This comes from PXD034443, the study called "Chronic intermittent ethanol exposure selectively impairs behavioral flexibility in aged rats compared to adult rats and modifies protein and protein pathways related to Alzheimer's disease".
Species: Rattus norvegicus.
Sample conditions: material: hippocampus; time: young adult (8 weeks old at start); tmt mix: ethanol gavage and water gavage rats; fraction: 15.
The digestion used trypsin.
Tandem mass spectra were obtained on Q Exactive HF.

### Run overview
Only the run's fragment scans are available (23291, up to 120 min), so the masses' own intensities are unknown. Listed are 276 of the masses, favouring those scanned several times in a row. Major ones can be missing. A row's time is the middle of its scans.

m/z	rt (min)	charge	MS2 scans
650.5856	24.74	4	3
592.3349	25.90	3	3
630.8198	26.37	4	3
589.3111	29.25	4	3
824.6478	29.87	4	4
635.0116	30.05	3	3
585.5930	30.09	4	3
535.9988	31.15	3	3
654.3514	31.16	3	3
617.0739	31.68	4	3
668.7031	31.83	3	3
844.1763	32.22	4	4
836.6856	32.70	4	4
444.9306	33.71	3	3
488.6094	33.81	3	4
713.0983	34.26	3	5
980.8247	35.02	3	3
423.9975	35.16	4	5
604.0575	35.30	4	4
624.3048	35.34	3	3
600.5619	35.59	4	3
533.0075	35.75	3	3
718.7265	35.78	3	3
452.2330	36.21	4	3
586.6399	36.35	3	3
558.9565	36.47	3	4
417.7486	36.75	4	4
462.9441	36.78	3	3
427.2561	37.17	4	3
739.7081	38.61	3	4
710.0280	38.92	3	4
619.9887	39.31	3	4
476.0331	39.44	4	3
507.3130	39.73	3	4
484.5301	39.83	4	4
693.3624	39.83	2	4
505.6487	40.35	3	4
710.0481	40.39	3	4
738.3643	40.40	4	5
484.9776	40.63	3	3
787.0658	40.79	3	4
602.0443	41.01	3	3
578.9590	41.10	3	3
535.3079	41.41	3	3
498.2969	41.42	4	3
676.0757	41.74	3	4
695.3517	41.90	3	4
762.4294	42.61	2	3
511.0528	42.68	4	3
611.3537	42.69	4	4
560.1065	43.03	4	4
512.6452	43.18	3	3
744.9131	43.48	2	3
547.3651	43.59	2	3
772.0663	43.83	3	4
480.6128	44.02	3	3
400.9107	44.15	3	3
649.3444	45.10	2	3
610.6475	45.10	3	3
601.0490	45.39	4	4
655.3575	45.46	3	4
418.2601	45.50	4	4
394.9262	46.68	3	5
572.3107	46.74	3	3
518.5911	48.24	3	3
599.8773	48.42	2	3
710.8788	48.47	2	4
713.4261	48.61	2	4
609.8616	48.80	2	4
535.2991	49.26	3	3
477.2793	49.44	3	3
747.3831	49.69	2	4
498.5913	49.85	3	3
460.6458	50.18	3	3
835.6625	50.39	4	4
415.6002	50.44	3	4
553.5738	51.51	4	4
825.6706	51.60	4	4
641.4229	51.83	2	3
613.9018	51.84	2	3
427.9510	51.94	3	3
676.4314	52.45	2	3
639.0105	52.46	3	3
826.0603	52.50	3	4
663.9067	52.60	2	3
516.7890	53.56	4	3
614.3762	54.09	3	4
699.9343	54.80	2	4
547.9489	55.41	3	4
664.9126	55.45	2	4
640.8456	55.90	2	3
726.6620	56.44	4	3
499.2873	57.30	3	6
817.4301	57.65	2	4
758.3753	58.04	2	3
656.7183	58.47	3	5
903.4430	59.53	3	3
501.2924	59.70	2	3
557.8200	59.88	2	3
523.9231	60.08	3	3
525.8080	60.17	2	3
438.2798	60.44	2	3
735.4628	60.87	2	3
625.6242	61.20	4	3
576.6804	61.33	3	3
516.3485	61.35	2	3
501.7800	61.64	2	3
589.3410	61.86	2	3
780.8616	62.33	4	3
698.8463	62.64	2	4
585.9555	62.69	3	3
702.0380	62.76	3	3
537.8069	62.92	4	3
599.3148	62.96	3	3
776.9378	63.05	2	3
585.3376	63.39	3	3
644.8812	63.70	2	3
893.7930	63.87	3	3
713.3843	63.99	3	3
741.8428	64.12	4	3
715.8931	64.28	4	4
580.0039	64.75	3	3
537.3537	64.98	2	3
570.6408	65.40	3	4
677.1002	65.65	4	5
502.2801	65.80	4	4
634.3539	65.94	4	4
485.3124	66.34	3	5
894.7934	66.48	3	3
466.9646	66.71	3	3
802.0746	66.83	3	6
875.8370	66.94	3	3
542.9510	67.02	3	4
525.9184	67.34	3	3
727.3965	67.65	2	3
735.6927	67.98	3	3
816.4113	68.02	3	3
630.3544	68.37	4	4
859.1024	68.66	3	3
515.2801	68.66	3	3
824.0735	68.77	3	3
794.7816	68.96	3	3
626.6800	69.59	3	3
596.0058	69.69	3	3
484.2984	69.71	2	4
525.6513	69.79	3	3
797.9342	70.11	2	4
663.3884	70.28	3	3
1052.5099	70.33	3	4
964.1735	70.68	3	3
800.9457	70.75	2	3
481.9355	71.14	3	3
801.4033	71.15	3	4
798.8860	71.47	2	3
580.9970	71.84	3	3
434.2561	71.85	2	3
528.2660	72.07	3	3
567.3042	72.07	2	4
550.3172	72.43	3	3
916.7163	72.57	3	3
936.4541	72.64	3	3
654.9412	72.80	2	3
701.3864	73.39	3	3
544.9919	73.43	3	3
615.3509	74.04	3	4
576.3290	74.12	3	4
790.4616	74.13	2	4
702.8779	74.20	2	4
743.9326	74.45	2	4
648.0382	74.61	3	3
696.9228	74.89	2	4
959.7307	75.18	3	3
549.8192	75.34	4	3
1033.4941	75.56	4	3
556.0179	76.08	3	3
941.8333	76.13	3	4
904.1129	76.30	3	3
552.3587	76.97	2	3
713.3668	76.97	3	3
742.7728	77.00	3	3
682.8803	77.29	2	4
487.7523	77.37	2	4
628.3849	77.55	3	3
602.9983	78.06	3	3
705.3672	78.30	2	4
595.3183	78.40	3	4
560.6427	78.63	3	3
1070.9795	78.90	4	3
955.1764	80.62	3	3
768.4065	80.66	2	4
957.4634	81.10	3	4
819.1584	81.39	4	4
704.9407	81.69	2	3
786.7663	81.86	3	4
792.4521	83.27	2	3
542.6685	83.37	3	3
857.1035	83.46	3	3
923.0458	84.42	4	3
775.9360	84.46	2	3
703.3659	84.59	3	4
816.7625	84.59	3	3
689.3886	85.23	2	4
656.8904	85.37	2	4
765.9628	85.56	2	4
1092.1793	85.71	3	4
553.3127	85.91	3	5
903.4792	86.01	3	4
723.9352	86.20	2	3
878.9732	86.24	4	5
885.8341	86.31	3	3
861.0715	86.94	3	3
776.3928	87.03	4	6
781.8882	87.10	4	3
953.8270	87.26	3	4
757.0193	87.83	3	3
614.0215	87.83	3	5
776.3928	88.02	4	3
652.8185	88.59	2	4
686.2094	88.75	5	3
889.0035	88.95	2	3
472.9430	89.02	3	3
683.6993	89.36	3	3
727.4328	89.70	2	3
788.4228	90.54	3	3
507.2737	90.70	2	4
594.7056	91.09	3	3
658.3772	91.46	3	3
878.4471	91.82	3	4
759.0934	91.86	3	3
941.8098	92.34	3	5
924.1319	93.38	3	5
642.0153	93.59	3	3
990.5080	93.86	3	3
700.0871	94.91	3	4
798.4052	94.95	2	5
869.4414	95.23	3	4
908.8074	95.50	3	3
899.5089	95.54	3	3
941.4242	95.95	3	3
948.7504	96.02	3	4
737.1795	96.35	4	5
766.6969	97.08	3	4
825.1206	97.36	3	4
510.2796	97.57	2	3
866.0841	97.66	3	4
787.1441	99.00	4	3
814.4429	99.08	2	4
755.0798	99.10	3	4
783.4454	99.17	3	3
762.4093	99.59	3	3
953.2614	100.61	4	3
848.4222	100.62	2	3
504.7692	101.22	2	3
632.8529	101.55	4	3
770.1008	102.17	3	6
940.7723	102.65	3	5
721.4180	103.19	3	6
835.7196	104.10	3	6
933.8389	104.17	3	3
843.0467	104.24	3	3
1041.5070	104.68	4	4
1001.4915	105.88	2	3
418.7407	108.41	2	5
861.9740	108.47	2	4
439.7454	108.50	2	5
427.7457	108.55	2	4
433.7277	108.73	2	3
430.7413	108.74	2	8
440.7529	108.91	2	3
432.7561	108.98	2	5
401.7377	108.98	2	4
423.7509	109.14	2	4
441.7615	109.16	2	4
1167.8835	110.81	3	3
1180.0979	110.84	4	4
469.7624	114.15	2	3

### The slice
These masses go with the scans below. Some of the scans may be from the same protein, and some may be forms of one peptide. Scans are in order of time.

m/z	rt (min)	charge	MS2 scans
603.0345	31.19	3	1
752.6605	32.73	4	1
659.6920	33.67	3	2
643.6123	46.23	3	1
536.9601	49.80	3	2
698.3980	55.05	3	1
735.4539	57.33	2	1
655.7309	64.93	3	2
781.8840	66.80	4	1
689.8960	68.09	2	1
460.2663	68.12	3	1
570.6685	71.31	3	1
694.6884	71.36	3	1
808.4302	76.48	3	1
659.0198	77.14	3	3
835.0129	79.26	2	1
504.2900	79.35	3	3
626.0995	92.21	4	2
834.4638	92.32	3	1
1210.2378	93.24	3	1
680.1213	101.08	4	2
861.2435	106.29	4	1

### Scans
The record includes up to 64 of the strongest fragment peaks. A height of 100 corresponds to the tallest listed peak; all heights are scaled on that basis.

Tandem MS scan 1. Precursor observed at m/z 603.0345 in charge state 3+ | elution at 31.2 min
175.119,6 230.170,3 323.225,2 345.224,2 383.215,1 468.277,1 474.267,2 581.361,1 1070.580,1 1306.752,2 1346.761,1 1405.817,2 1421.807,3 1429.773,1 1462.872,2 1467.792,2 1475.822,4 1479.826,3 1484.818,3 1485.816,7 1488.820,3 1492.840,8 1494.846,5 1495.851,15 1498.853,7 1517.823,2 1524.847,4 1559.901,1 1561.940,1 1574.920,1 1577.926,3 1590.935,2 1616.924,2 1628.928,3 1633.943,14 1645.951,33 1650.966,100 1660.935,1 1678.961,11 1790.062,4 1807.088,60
Marked peaks: nothing assigned
Matches: unassigned

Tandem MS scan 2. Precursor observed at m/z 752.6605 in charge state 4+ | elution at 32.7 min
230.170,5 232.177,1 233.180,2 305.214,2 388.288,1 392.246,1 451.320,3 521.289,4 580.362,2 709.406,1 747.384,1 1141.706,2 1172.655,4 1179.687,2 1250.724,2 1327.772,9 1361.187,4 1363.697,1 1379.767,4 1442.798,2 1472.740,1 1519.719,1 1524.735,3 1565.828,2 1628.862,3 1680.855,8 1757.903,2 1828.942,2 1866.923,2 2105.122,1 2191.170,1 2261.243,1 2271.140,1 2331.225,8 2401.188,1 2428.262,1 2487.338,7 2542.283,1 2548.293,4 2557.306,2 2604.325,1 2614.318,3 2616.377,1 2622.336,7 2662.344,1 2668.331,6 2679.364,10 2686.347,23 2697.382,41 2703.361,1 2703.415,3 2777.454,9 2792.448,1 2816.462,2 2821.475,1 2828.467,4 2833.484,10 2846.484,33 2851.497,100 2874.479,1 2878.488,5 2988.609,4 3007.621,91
Marked peaks: 451.320 y1+, 580.362 y2+, 709.406 y3+, 1141.706 y4+, 1327.772 y6+, 1442.798 y7+, 1628.862 y9+, 1757.903 y10+, 1828.942 y11+, 2261.243 y12+, 2487.338 y14+, 2616.377 y15+, 392.246 b1+, 521.289 b2+, 747.384 b4+, 1179.687 b5+, 1250.724 b6+, 1379.767 b7+, 1565.828 b9+, 1680.855 b10+, 1866.923 b12+, 2428.262 b14+, 2557.306 b15+, 3007.621 prec+, 305.214 cleaved tag
Matches:
  (tmtpro)-SEPEK(tmtpro)AEGEDGEK(tmtpro)EEK(tmtpro) (0.90)
Protein: Ryanodine receptor 2 (Ryr2, B0LPN4)

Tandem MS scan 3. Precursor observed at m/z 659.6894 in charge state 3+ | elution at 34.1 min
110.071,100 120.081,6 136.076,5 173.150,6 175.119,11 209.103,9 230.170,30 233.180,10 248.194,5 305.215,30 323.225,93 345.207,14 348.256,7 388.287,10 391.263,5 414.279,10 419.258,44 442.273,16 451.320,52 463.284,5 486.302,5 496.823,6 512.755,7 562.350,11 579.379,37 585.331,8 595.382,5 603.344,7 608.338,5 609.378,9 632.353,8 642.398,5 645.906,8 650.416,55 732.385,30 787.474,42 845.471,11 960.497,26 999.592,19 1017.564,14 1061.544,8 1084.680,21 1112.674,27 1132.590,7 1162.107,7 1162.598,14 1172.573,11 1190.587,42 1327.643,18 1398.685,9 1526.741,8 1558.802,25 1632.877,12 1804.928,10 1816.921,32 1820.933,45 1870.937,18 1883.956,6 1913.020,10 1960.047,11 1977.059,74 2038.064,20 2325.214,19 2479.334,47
Marked peaks: 451.320 y1+, 579.379 y2+, 650.416 y3+, 787.474 y4+, 1017.564 y6+, 1132.590 y7+, 1558.802 y11+, 419.258 b1+, 603.344 b3+, 732.385 b4+, 845.471 b5+, 960.497 b6+, 1061.544 b7+, 1190.587 b8+, 1327.643 b9+, 1398.685 b10+, 1526.741 b11+, 562.350 y2-NH3+, 585.331 b3-H2O+, 1172.573 b8-H2O+, 391.263 a1+, 1162.598 a8+, 1977.059 prec+, 209.103 int(HA), 110.071 immonium H, 305.215 cleaved tag
Matches:
  (tmtpro)-NPSELDTEHAQK(tmtpro) (0.99)
Protein: Distrobrevin binding protein 1, isoform CRA_c (Dtnbp1, A6J727)

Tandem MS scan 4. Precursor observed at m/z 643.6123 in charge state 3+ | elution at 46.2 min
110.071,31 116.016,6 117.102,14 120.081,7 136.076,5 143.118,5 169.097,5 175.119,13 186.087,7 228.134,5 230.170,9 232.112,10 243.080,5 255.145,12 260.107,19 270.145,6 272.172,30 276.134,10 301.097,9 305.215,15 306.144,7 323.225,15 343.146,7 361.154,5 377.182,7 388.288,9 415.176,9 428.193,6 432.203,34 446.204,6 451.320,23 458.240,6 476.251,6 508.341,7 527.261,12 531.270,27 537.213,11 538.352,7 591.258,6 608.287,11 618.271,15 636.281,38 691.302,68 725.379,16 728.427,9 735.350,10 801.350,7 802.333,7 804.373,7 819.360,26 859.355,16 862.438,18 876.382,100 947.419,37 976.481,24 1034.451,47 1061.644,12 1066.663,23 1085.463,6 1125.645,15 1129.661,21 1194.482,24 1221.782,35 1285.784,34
Marked peaks: 175.119 y1+, 272.172 y2+, 432.203 y3+, 531.270 y4+, 691.302 y5+, 819.360 y6+, 876.382 y7+, 947.419 y8+, 1034.451 y9+, 1194.482 y10+, 260.107 b2+, 361.154 b3+, 636.281 b6+, 735.350 b7+, 255.145 y2-NH3+, 415.176 y3-NH3+, 802.333 y6-NH3+, 859.355 y7-NH3+, 343.146 b3-H2O+, 618.271 b6-H2O+, 232.112 a2+, 608.287 a6+, 186.087 int(GQ), 228.134 int(GAV), 276.134 int(FGA), 306.144 int(TFG), 377.182 int(TFGA), 120.081 immonium F
Matches:
  VC(cam)TFGAVC(cam)SAGQC(cam)VC(cam)PR (0.99)
Protein: Agrin (Agrn, P25304)

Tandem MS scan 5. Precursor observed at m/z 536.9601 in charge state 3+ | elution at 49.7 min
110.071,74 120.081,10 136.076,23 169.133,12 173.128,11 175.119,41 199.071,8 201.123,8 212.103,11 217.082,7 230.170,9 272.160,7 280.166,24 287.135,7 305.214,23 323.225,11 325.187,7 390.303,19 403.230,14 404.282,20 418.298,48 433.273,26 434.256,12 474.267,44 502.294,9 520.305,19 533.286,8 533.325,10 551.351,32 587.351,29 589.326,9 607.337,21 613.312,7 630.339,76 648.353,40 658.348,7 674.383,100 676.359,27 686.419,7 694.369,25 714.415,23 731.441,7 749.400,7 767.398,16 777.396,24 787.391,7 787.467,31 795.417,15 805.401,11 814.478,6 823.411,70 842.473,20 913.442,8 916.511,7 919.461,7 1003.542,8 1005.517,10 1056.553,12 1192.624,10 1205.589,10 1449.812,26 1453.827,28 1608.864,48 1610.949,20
Marked peaks: 175.119 y1+, 533.286 y4+, 630.339 y5+, 767.398 y6+, 1205.589 y9+, 404.282 b1+, 551.351 b2+, 714.415 b3+, 842.473 b4+, 613.312 y5-NH3+, 686.419 a3+, 814.478 a4+, 1608.864 prec+, 325.187 int(PNL), 110.071 immonium H, 120.081 immonium F, 136.076 immonium Y, 305.214 cleaved tag
Matches:
  (tmtpro)-VFYQHPNLMR (0.99)
Protein: Ryanodine receptor 2 (Ryr2, B0LPN4) (or a close relative)

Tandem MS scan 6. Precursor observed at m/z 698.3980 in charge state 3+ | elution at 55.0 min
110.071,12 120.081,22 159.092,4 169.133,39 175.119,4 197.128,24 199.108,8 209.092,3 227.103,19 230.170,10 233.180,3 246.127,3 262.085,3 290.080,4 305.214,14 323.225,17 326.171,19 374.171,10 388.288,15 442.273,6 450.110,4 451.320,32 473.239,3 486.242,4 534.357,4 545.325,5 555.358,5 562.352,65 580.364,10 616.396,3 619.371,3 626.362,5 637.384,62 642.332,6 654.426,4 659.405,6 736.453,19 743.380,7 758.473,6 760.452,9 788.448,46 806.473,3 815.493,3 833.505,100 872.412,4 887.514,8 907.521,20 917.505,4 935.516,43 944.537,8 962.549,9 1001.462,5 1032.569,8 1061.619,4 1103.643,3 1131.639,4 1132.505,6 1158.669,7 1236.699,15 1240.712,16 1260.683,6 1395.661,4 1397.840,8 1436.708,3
Marked peaks: 451.320 y1+, 580.364 y2+, 637.384 y3+, 736.453 y4+, 833.505 y5+, 962.549 y6+, 1061.619 y7+, 1158.669 y8+, 562.352 b2+, 659.405 b3+, 788.448 b4+, 935.516 b5+, 1032.569 b6+, 1131.639 b7+, 1260.683 b8+, 619.371 y3-H2O+, 815.493 y5-H2O+, 944.537 y6-H2O+, 545.325 b2-NH3+, 917.505 b5-H2O+, 534.357 a2+, 760.452 a4+, 907.521 a5+, 1103.643 a7+, 169.133 int(PV-CO), 197.128 int(PV), 199.108 int(EP-CO), 209.092 int(EP-H2O), 227.103 int(EP), 326.171 int(PVE), 374.171 int(PEF), 473.239 int(EFPV), 120.081 immonium F, 305.214 cleaved tag
Matches:
  K(tmtpro)EPEFPVEPVGEK(tmtpro) (0.98)
Protein: Rho-associated protein kinase 2 (Rock2, Q62868)

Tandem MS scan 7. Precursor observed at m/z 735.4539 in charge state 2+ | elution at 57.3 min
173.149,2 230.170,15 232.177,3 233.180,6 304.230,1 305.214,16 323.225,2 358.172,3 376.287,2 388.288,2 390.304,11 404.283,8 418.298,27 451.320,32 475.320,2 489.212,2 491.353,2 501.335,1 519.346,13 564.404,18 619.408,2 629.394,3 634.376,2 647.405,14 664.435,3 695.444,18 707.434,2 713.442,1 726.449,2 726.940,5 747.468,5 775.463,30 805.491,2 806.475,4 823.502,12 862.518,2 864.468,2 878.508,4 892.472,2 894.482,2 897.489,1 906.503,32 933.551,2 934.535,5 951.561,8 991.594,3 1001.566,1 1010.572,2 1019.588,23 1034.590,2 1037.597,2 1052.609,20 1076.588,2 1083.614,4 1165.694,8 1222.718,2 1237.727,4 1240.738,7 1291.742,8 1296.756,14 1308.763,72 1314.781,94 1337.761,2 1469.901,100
Marked peaks: 451.320 y1+, 564.404 y2+, 695.444 y3+, 823.502 y4+, 951.561 y5+, 1052.609 y6+, 418.298 b1+, 519.346 b2+, 647.405 b3+, 775.463 b4+, 906.503 b5+, 1019.588 b6+, 805.491 y4-H2O+, 806.475 y4-NH3+, 934.535 y5-NH3+, 1034.590 y6-H2O+, 501.335 b2-H2O+, 629.394 b3-H2O+, 390.304 a1+, 491.353 a2+, 619.408 a3+, 747.468 a4+, 878.508 a5+, 991.594 a6+, 726.449 prec-H2O++, 726.940 prec-NH3++, 1469.901 prec+, 358.172 int(TQQ), 489.212 int(TQQM), 305.214 cleaved tag
Matches:
  (tmtpro)-LTQQMIK(tmtpro) (0.99)
Protein: Rho-associated protein kinase 2 (Rock2, Q62868)

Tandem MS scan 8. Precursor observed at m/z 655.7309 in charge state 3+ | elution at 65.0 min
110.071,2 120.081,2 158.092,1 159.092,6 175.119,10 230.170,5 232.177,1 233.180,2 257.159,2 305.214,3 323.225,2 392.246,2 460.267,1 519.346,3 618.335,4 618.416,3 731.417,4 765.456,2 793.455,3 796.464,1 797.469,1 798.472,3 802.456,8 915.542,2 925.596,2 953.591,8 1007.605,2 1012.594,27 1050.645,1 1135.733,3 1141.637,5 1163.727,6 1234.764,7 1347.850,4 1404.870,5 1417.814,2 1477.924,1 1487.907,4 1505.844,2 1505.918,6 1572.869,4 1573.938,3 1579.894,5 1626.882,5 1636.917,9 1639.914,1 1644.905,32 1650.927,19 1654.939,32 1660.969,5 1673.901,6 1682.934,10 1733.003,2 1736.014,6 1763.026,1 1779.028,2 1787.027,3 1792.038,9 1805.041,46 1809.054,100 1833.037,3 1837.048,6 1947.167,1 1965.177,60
Marked peaks: 175.119 y1+, 460.267 y3+, 618.335 y5+, 731.417 y6+, 802.456 y7+, 915.542 y8+, 1012.594 y9+, 1141.637 y10+, 1573.938 y11+, 392.246 b1+, 953.591 b3+, 1050.645 b4+, 1163.727 b5+, 1234.764 b6+, 1347.850 b7+, 1404.870 b8+, 1505.918 b9+, 158.092 y1-NH3+, 257.159 y2-NH3+, 1487.907 b9-H2O+, 925.596 a3+, 1135.733 a5+, 1477.924 a9+, 1965.177 prec+, 159.092 immonium W, 305.214 cleaved tag
Matches:
  (tmtpro)-SK(tmtpro)EPIALGTWVR (0.99)
Protein: Agrin (Agrn, P25304)

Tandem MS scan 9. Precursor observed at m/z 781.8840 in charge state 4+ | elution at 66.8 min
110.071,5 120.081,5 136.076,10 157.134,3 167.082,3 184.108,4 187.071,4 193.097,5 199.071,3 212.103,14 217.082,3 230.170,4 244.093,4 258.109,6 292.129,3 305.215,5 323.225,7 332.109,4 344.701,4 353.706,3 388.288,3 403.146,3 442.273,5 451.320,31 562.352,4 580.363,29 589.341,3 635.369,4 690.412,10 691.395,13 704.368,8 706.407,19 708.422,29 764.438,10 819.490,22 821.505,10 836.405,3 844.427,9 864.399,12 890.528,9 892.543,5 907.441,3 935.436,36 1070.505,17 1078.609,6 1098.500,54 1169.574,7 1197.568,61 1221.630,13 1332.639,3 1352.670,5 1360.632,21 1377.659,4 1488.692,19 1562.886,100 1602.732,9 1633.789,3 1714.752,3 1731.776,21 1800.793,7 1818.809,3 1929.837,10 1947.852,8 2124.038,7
Marked peaks: 451.320 y1+, 580.363 y2+, 708.422 y3+, 821.505 y4+, 892.543 y5+, 1078.609 y7+, 442.273 b1+, 589.341 b2+, 704.368 b3+, 864.399 b4+, 935.436 b5+, 1098.500 b6+, 1197.568 b7+, 1360.632 b8+, 1488.692 b9+, 1602.732 b10+, 1731.776 b11+, 1818.809 b12+, 1947.852 b13+, 562.352 y2-H2O+, 690.412 y3-H2O+, 691.395 y3-NH3+, 1714.752 b11-NH3+, 1800.793 b12-H2O+, 1929.837 b13-H2O+, 836.405 a4+, 907.441 a5+, 1070.505 a6+, 1169.574 a7+, 1332.639 a8+, 187.071 int(GE), 199.071 int(ES-H2O), 217.082 int(ES), 244.093 int(NE), 258.109 int(QE), 292.129 int(YQ), 110.071 immonium H, 120.081 immonium F, 136.076 immonium Y, 305.215 cleaved tag
Matches:
  (tmtpro)-HFDC(cam)AYVYQNESEVGEAIQEK(tmtpro) (0.99)
Protein: Aldo-keto reductase family 1 member B7 (Akr1b7, Q5RJP0)

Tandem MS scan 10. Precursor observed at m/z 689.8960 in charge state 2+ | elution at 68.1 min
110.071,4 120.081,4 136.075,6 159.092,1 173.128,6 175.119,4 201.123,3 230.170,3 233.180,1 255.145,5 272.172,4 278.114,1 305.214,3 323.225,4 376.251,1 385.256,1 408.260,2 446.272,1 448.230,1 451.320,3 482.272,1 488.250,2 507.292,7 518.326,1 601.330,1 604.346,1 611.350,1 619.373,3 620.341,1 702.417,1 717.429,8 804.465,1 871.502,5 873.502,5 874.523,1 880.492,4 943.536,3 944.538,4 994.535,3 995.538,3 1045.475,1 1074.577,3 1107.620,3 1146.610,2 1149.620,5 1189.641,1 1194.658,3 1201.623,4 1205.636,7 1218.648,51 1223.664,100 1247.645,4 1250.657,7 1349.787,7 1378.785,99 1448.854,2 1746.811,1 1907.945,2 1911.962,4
Marked peaks: 175.119 y1+, 272.172 y2+, 385.256 y3+, 943.536 y8+, 507.292 b2+, 604.346 b3+, 717.429 b4+, 880.492 b5+, 994.535 b6+, 1107.620 b7+, 255.145 y2-NH3+, 482.272 y4-NH3+, 408.260 a1+, 1378.785 prec+, 136.075 immonium Y, 305.214 cleaved tag, 995.538 b6+ isotope
Matches:
  (tmtpro)-MAPLYNLPR (0.90)
Protein: Ryanodine receptor 2 (Ryr2, B0LPN4)

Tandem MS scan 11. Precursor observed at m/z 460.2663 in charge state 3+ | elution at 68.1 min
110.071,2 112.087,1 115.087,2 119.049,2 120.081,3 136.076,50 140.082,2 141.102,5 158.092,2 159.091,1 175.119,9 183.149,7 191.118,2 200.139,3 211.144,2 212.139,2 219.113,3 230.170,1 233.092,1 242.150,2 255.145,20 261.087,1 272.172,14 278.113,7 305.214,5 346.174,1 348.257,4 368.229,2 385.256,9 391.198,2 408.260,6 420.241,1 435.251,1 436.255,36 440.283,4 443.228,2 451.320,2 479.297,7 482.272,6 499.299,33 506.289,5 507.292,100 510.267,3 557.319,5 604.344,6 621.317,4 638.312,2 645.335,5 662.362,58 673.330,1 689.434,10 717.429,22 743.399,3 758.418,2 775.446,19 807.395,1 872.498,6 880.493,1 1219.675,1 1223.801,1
Same neutral mass as scan 10, at another charge and at about the same time. Shared peaks include that scan's b2+, b3+, b4+, b5+, y1+, y2+ and y3+.
Marked peaks: 175.119 y1+, 272.172 y2+, 385.256 y3+, 499.299 y4+, 662.362 y5+, 775.446 y6+, 872.498 y7+, 436.255 b1+, 507.292 b2+, 604.344 b3+, 717.429 b4+, 880.493 b5+, 158.092 y1-NH3+, 255.145 y2-NH3+, 368.229 y3-NH3+, 482.272 y4-NH3+, 645.335 y5-NH3+, 758.418 y6-NH3+, 408.260 a1+, 479.297 a2+, 689.434 a4+, 183.149 int(PL-CO), 211.144 int(PL), 278.113 int(YN), 391.198 int(LYN), 112.087 immonium R-NH3, 136.076 immonium Y, 305.214 cleaved tag
Matches:
  (tmtpro)-MAPLYNLPR (0.99)
Protein: Ryanodine receptor 2 (Ryr2, B0LPN4)

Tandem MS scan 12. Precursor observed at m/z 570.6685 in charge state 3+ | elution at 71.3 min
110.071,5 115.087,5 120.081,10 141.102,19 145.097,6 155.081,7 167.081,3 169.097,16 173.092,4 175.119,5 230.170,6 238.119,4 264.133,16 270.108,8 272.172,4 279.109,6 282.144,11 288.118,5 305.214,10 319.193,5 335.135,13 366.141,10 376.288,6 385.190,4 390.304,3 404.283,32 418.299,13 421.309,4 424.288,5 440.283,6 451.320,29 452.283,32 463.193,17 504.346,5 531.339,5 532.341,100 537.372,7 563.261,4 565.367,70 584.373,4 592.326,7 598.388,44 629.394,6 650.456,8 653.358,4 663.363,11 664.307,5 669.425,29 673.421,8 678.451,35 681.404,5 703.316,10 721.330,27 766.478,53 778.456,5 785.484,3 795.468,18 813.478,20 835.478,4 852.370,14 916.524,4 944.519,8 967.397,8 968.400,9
Marked peaks: 451.320 y1+, 598.388 y2+, 669.425 y3+, 766.478 y4+, 404.283 b1+, 532.341 b2+, 629.394 b3+, 813.478 b5+, 944.519 b6+, 795.468 b5-H2O+, 376.288 a1+, 504.346 a2+, 785.484 a5+, 916.524 a6+, 141.102 int(PA-CO), 169.097 int(PA), 264.133 int(PPS-H2O), 282.144 int(PPS), 120.081 immonium F, 305.214 cleaved tag
Matches:
  (tmtpro)-VQPPSMPAFK(tmtpro) (0.99)
Protein: Agrin (Agrn, P25304)

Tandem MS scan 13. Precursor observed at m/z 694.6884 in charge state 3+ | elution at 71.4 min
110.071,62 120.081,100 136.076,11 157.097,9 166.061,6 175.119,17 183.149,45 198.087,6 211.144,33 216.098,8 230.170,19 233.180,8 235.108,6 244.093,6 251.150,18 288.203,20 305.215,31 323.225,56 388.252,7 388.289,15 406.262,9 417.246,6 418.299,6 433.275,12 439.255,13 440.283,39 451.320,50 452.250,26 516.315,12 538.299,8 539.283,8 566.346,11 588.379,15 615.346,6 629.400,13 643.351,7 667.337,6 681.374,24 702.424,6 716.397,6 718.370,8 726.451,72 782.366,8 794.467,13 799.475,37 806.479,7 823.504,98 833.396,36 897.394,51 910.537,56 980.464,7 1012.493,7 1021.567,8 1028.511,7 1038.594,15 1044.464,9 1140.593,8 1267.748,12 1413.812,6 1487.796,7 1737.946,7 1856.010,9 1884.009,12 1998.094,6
Marked peaks: 175.119 y1+, 288.203 y2+, 417.246 y3+, 516.315 y4+, 629.400 y5+, 726.451 y6+, 823.504 y7+, 910.537 y8+, 1038.594 y9+, 452.250 b1+, 539.283 b2+, 667.337 b3+, 782.366 b4+, 897.394 b5+, 1044.464 b6+, 806.479 y7-NH3+, 1021.567 y9-NH3+, 718.370 b4-CH4SO+, 833.396 b5-CH4SO+, 980.464 b6-CH4SO+, 183.149 int(PI-CO), 198.087 int(SQ-H2O), 211.144 int(PI), 216.098 int(SQ), 244.093 int(QD), 439.255 int(PIVE), 120.081 immonium F, 305.215 cleaved tag
Matches:
  (tmtpro)-M(ox)SQDDFQSPPIVELR (0.99)
Protein: Engulfment and cell motility 2 (Elmo2, A0A8I6G6K9)

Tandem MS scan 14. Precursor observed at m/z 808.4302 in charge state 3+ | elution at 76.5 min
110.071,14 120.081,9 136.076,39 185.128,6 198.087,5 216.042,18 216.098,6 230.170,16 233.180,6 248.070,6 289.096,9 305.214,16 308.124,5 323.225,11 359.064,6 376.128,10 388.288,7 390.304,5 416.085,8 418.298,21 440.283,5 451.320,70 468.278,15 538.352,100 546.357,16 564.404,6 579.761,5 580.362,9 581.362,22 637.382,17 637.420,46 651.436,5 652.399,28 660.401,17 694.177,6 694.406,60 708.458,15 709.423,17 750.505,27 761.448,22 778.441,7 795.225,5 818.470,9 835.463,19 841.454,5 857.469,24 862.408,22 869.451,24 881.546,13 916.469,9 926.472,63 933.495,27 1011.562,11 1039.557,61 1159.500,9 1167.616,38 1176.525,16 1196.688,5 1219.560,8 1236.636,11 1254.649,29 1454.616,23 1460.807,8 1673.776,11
Marked peaks: 451.320 y1+, 538.352 y2+, 637.420 y3+, 750.505 y4+, 881.546 y5+, 468.278 b1+, 581.362 b2+, 652.399 b3+, 709.423 b4+, 869.451 b5+, 926.472 b6+, 1039.557 b7+, 1167.616 b8+, 1254.649 b9+, 1673.776 b12+, 1236.636 b9-H2O+, 440.283 a1+, 841.454 a5+, 1011.562 a7+, 185.128 int(LA), 198.087 int(QS-H2O), 216.098 int(QS), 248.070 int(SC(cam)), 289.096 int(C(cam)Q), 376.128 int(QSC(cam)), 136.076 immonium Y, 305.214 cleaved tag
Matches:
  (tmtpro)-YLAGC(cam)GLQSC(cam)QMLVSK(tmtpro) (0.99)
Protein: Ryanodine receptor 2 (Ryr2, B0LPN4)

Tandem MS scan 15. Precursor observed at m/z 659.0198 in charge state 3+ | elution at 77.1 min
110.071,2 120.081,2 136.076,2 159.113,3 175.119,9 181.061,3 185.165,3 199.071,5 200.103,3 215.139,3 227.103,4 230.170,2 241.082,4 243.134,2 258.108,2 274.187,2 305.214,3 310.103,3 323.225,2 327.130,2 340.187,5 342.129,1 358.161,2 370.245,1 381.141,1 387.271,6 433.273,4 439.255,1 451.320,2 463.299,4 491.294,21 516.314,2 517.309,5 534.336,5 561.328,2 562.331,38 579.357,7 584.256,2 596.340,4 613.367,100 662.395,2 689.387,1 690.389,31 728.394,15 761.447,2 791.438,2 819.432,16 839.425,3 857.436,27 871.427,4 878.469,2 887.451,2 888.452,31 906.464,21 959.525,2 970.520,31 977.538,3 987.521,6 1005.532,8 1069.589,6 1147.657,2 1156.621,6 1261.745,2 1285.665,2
Marked peaks: 175.119 y1+, 274.187 y2+, 387.271 y3+, 516.314 y4+, 613.367 y5+, 728.394 y6+, 857.436 y7+, 970.520 y8+, 1069.589 y9+, 1156.621 y10+, 1285.665 y11+, 491.294 b1+, 562.331 b2+, 690.389 b3+, 819.432 b4+, 906.464 b5+, 1005.532 b6+, 370.245 y3-NH3+, 596.340 y5-NH3+, 839.425 y7-H2O+, 888.452 b5-H2O+, 987.521 b6-H2O+, 463.299 a1+, 534.336 a2+, 662.395 a3+, 791.438 a4+, 878.469 a5+, 977.538 a6+, 200.103 int(AQ), 215.139 int(IE-CO), 227.103 int(PE), 243.134 int(IE), 258.108 int(QE), 340.187 int(PEL), 342.129 int(EDP), 358.161 int(IED), 439.255 int(PELV), 305.214 cleaved tag
Matches:
  (tmtpro)-WAQESVIEDPELVR (0.99)
Protein: Ryanodine receptor 2 (Ryr2, B0LPN4)

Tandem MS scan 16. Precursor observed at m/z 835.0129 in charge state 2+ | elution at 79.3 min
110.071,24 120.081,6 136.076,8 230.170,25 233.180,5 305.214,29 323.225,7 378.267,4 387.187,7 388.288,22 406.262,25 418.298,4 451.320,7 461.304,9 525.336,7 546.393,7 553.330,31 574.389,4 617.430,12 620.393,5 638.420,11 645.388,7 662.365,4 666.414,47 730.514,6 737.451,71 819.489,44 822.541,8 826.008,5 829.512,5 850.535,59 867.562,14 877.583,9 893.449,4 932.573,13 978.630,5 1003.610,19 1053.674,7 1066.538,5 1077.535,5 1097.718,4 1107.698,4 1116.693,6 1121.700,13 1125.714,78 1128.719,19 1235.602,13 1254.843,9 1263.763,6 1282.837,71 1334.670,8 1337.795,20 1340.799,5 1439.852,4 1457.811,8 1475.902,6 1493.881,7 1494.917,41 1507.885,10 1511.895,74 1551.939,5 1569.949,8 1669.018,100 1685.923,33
Marked peaks: 387.187 y4+, 819.489 y5+, 932.573 y6+, 1003.610 y7+, 1116.693 y8+, 1263.763 y9+, 406.262 b1+, 553.330 b2+, 666.414 b3+, 737.451 b4+, 850.535 b5+, 1282.837 b6+, 1494.917 b8+, 1551.939 b9+, 378.267 a1+, 525.336 a2+, 638.420 a3+, 822.541 a5+, 1254.843 a6+, 826.008 prec-H2O++, 1669.018 prec+, 546.393 int(IK(tmtpro)), 617.430 int(AIK(tmtpro)), 645.388 int(K(tmtpro)PD), 730.514 int(IAIK(tmtpro)), 120.081 immonium F, 305.214 cleaved tag
Matches:
  (tmtpro)-TFIAIK(tmtpro)PDGV (0.99)
Protein: Nucleoside diphosphate kinase B (Nme2, P19804) (or a close relative)

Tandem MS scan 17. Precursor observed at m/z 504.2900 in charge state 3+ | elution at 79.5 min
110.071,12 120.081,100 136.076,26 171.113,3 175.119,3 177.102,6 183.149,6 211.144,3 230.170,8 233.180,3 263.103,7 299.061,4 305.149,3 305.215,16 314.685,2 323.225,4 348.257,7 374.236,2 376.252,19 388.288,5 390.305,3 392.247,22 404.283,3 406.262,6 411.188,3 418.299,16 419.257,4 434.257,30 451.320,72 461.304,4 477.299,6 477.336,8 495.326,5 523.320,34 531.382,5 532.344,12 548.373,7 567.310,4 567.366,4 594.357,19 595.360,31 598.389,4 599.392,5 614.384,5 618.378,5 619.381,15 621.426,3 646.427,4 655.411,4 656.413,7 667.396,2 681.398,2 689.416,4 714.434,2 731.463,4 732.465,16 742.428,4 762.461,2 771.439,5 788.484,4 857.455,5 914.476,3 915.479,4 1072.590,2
Marked peaks: 451.320 y1+, 598.389 y2+, 655.411 y3+, 376.252 b1+, 523.320 b2+, 594.357 b3+, 348.257 a1+, 495.326 a2+, 263.103 int(FD), 120.081 immonium F, 305.215 cleaved tag
Matches:
  (tmtpro)-AFAFDGFK(tmtpro) (0.99)
Protein: Ryanodine receptor 2 (Ryr2, B0LPN4)

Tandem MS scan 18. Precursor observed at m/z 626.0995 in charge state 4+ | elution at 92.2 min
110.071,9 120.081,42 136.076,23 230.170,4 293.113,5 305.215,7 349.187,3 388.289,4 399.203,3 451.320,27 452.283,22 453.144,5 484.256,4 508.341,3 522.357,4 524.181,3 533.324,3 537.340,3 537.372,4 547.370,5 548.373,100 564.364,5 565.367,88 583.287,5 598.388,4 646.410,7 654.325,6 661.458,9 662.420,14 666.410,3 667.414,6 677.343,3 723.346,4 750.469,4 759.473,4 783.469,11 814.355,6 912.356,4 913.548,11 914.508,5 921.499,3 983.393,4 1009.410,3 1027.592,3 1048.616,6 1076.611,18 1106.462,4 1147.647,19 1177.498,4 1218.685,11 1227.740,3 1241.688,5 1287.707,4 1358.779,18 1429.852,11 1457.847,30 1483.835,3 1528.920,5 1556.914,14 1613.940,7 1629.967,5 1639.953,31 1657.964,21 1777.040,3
Marked peaks: 451.320 y1+, 548.373 y2+, 661.458 y3+, 452.283 b1+, 565.367 b2+, 662.420 b3+, 759.473 b4+, 913.548 b6+, 1076.611 b7+, 1147.647 b8+, 1218.685 b9+, 537.372 a2+, 1048.616 a7+, 293.113 int(YE), 349.187 int(PPPG), 453.144 int(C(cam)YE), 524.181 int(AC(cam)YE), 583.287 int(PPPGYA), 120.081 immonium F, 136.076 immonium Y, 305.215 cleaved tag
Matches:
  (tmtpro)-FLPPPGYAAC(cam)YEAVLPK(tmtpro) (0.99)
Protein: Ryanodine receptor 2 (Ryr2, B0LPN4)

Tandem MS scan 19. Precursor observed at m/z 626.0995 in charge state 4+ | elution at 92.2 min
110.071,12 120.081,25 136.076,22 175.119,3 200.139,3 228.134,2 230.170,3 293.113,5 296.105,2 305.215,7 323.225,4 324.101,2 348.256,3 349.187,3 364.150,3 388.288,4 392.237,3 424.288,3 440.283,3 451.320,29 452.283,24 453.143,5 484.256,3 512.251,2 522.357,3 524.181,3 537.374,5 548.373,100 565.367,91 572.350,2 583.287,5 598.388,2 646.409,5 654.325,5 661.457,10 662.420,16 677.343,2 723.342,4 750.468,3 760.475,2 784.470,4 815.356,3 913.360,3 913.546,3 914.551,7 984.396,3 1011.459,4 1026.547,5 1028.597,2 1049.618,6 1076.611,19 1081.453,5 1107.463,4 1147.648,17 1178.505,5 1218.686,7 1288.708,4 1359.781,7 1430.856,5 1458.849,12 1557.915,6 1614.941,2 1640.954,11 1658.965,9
The same precursor as scan 18 and at about the same time. The peaks in common include that scan's b3+, b6+, b7+, b8+, b9+, y1+, y2+ and y3+.
Marked peaks: 451.320 y1+, 548.373 y2+, 661.457 y3+, 452.283 b1+, 565.367 b2+, 662.420 b3+, 913.546 b6+, 1076.611 b7+, 1147.648 b8+, 1218.686 b9+, 424.288 a1+, 537.374 a2+, 293.113 int(YE), 296.105 int(C(cam)Y-CO), 324.101 int(C(cam)Y), 349.187 int(PPPG), 364.150 int(YEA), 453.143 int(C(cam)YE), 512.251 int(PPPGY), 524.181 int(AC(cam)YE), 583.287 int(PPPGYA), 120.081 immonium F, 136.076 immonium Y, 305.215 cleaved tag
Matches:
  (tmtpro)-FLPPPGYAAC(cam)YEAVLPK(tmtpro) (0.99)
Protein: Ryanodine receptor 2 (Ryr2, B0LPN4)

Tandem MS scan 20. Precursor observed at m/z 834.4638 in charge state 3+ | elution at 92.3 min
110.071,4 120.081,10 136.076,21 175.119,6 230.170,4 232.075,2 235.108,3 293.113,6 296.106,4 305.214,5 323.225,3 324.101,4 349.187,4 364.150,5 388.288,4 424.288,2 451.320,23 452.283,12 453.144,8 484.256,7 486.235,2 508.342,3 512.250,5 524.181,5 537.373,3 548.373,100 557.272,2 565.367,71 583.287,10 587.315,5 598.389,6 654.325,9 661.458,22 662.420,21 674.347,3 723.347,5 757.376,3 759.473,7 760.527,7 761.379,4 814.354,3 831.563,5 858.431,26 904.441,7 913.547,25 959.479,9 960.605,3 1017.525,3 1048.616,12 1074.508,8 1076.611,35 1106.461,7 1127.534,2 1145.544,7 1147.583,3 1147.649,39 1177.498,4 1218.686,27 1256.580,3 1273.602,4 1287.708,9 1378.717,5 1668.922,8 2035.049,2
The same neutral mass as scan 18, in a different charge state and at about the same time. Recurring here: that scan's b4+, b6+, b7+, b8+, b9+, y1+, y2+ and y3+.
Marked peaks: 451.320 y1+, 548.373 y2+, 661.458 y3+, 760.527 y4+, 831.563 y5+, 960.605 y6+, 452.283 b1+, 565.367 b2+, 662.420 b3+, 759.473 b4+, 913.547 b6+, 1076.611 b7+, 1147.649 b8+, 1218.686 b9+, 1378.717 b10+, 424.288 a1+, 537.373 a2+, 1048.616 a7+, 232.075 int(AC(cam)), 235.108 int(YA), 293.113 int(YE), 296.106 int(C(cam)Y-CO), 324.101 int(C(cam)Y), 349.187 int(PPPG), 364.150 int(YEA), 453.144 int(C(cam)YE), 486.235 int(PPGYA), 512.250 int(PPPGY), 524.181 int(AC(cam)YE), 557.272 int(PPGYAA), 583.287 int(PPPGYA), 120.081 immonium F, 136.076 immonium Y, 305.214 cleaved tag
Matches:
  (tmtpro)-FLPPPGYAAC(cam)YEAVLPK(tmtpro) (0.99)
Protein: Ryanodine receptor 2 (Ryr2, B0LPN4)

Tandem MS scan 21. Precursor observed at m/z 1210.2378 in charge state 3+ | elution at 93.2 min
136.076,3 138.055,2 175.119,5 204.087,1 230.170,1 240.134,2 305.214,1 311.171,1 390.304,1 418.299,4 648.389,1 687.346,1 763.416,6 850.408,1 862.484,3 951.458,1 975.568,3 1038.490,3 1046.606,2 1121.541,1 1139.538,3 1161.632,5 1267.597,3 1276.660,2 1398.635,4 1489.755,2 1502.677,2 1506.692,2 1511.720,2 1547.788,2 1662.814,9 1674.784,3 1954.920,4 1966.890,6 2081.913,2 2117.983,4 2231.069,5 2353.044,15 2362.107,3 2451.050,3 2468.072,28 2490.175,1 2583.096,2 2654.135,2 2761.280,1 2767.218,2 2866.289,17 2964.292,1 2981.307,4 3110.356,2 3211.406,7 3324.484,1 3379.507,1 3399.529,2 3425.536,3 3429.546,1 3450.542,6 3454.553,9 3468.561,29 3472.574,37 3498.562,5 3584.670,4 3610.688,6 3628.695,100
Marked peaks: 175.119 y1+, 687.346 y5+, 850.408 y6+, 951.458 y7+, 1038.490 y8+, 1139.538 y9+, 1267.597 y10+, 1398.635 y11+, 1511.720 y12+, 1674.784 y13+, 1966.890 y15+, 2081.913 y16+, 2353.044 y18+, 2468.072 y19+, 2583.096 y20+, 2654.135 y21+, 2767.218 y22+, 2866.289 y23+, 2981.307 y24+, 3110.356 y25+, 3211.406 y26+, 418.299 b1+, 648.389 b3+, 763.416 b4+, 862.484 b5+, 975.568 b6+, 1046.606 b7+, 1161.632 b8+, 1276.660 b9+, 1547.788 b11+, 1662.814 b12+, 1954.920 b14+, 2117.983 b15+, 2231.069 b16+, 2362.107 b17+, 2490.175 b18+, 2451.050 y19-NH3+, 2964.292 y24-NH3+, 2761.280 b21-H2O+, 390.304 a1+, 3628.695 prec+, 136.076 immonium Y, 305.214 cleaved tag
Matches:
  (tmtpro)-LTEDVLADDRDDYEYLMQTSTYYYSVR (0.99)
Protein: Ryanodine receptor 2 (Ryr2, B0LPN4)

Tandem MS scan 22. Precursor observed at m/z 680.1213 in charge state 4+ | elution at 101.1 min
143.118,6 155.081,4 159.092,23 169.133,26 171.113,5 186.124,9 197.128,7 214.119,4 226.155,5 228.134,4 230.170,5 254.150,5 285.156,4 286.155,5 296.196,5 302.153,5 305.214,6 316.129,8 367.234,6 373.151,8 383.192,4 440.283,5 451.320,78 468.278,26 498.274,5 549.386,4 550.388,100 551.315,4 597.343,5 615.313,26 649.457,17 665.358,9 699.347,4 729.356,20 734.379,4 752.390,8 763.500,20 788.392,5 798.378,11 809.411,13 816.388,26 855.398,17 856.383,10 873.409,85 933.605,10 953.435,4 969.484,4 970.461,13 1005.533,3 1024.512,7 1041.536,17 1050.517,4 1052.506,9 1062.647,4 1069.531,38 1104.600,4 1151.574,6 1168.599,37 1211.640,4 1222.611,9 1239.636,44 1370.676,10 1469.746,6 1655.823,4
Marked peaks: 451.320 y1+, 550.388 y2+, 649.457 y3+, 763.500 y4+, 933.605 y6+, 1062.647 y7+, 468.278 b1+, 615.313 b2+, 729.356 b3+, 816.388 b4+, 873.409 b5+, 970.461 b6+, 1069.531 b7+, 1168.599 b8+, 1239.636 b9+, 1370.676 b10+, 1469.746 b11+, 1655.823 b12+, 551.315 b2-CH4SO+, 665.358 b3-CH4SO+, 752.390 b4-CH4SO+, 798.378 b4-H2O+, 809.411 b5-CH4SO+, 855.398 b5-H2O+, 856.383 b5-NH3+, 953.435 b6-NH3+, 1005.533 b7-CH4SO+, 1052.506 b7-NH3+, 1104.600 b8-CH4SO+, 1151.574 b8-NH3+, 1222.611 b9-NH3+, 440.283 a1+, 788.392 a4+, 1041.536 a7+, 1211.640 a9+, 143.118 int(VA-CO), 155.081 int(GP), 169.133 int(PV-CO), 171.113 int(VA), 186.124 int(NV-CO), 197.128 int(PV), 214.119 int(NV), 228.134 int(LN), 254.150 int(GPV), 285.156 int(GLN), 286.155 int(VW), 296.196 int(PVV), 302.153 int(VAM), 316.129 int(WE), 367.234 int(PVVA), 373.151 int(WEG), 498.274 int(PVVAM), 597.343 int(PVVAMV), 159.092 immonium W, 305.214 cleaved tag
Matches:
  (tmtpro)-YM(ox)NSGPVVAMVWEGLNVVK(tmtpro) (0.99)
Protein: Nucleoside diphosphate kinase B (Nme2, P19804)

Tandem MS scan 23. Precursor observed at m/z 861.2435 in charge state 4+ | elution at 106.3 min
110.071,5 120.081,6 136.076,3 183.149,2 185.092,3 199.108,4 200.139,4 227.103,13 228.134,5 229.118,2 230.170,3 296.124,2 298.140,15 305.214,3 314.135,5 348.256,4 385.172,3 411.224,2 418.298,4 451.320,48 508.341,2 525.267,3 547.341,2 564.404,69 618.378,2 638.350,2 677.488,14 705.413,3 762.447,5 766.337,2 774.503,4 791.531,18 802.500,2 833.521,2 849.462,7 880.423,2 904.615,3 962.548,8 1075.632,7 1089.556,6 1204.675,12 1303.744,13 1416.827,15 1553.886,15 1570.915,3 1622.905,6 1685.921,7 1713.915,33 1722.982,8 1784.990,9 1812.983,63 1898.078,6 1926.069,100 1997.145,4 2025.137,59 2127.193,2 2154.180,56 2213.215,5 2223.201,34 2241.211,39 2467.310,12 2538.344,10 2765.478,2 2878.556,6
Marked peaks: 451.320 y1+, 564.404 y2+, 677.488 y3+, 791.531 y4+, 904.615 y5+, 418.298 b1+, 547.341 b2+, 618.378 b3+, 705.413 b4+, 849.462 b6+, 962.548 b7+, 1075.632 b8+, 1204.675 b9+, 1303.744 b10+, 1416.827 b11+, 1553.886 b12+, 1713.915 b13+, 1812.983 b14+, 1926.069 b15+, 2025.137 b16+, 2154.180 b17+, 2241.211 b18+, 2467.310 b20+, 2538.344 b21+, 2765.478 b23+, 2878.556 b24+, 774.503 y4-NH3+, 2223.201 b18-H2O+, 1685.921 a13+, 1784.990 a14+, 1898.078 a15+, 1997.145 a16+, 2213.215 a18+, 185.092 int(SP), 199.108 int(PE-CO), 200.139 int(LN-CO), 227.103 int(PE), 228.134 int(LN), 229.118 int(EV), 296.124 int(ESP-H2O), 298.140 int(PEA), 314.135 int(ESP), 385.172 int(SPEA), 411.224 int(PEAL), 525.267 int(PEALN), 638.350 int(PEALNI), 110.071 immonium H, 305.214 cleaved tag
Matches:
  (tmtpro)-LEASSGILEVLHC(cam)VLVESPEALNIIK(tmtpro) (0.99)
Protein: Ryanodine receptor 2 (Ryr2, B0LPN4)

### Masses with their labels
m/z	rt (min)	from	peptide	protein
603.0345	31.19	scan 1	unknown	-
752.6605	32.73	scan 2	(tmtpro)-SEPEK(tmtpro)AEGEDGEK(tmtpro)EEK(tmtpro)	Ryr2
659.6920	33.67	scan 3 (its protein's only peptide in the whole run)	(tmtpro)-NPSELDTEHAQK(tmtpro)	Dtnbp1 (rests on one peptide)
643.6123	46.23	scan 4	VC(cam)TFGAVC(cam)SAGQC(cam)VC(cam)PR	Agrn
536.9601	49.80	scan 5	(tmtpro)-VFYQHPNLMR	Ryr2 (or a close relative)
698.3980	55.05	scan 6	K(tmtpro)EPEFPVEPVGEK(tmtpro)	Rock2
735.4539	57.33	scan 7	(tmtpro)-LTQQMIK(tmtpro)	Rock2
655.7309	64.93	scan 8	(tmtpro)-SK(tmtpro)EPIALGTWVR	Agrn
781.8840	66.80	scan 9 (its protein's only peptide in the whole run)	(tmtpro)-HFDC(cam)AYVYQNESEVGEAIQEK(tmtpro)	Akr1b7 (rests on one peptide)
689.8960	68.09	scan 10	(tmtpro)-MAPLYNLPR	Ryr2
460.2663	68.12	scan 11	(tmtpro)-MAPLYNLPR	Ryr2
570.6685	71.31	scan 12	(tmtpro)-VQPPSMPAFK(tmtpro)	Agrn
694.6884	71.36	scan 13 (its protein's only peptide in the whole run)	(tmtpro)-M(ox)SQDDFQSPPIVELR	Elmo2 (rests on one peptide)
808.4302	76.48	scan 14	(tmtpro)-YLAGC(cam)GLQSC(cam)QMLVSK(tmtpro)	Ryr2
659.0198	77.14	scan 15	(tmtpro)-WAQESVIEDPELVR	Ryr2
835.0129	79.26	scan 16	(tmtpro)-TFIAIK(tmtpro)PDGV	Nme2 (or a close relative)
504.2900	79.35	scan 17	(tmtpro)-AFAFDGFK(tmtpro)	Ryr2
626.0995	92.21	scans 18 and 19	(tmtpro)-FLPPPGYAAC(cam)YEAVLPK(tmtpro)	Ryr2
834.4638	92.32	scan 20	(tmtpro)-FLPPPGYAAC(cam)YEAVLPK(tmtpro)	Ryr2
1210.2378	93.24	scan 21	(tmtpro)-LTEDVLADDRDDYEYLMQTSTYYYSVR	Ryr2
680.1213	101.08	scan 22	(tmtpro)-YM(ox)NSGPVVAMVWEGLNVVK(tmtpro)	Nme2
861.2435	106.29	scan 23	(tmtpro)-LEASSGILEVLHC(cam)VLVESPEALNIIK(tmtpro)	Ryr2

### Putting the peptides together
- Scans 2, 5, 10, 11, 14, 15, 17, 18, 19, 20, 21 and 23: 9 peptides of Ryanodine receptor 2 (Ryr2, B0LPN4). These scans cover residues 558-583, 806-822, 1127-1134, 1398-1424, 2061-2074, 2146-2155, 2260-2275, 3585-3593 and 4424-4439 of its 4955 residues. 1 of the peptides could also come from a close relative.
- Scans 4, 8 and 12: 3 peptides of Agrin (Agrn, P25304). These scans cover residues 501-517, 1260-1269 and 1606-1617 of its 1959 residues.
- Scans 6 and 7: 2 peptides of Rho-associated protein kinase 2 (Rock2, Q62868). These scans cover residues 1077-1083 and 1240-1252 of its 1388 residues.
- Scans 16 and 22: 2 peptides of Nucleoside diphosphate kinase B (Nme2, P19804). These scans cover residues 7-16 and 67-85 of its 152 residues. 1 of the peptides could also come from a close relative.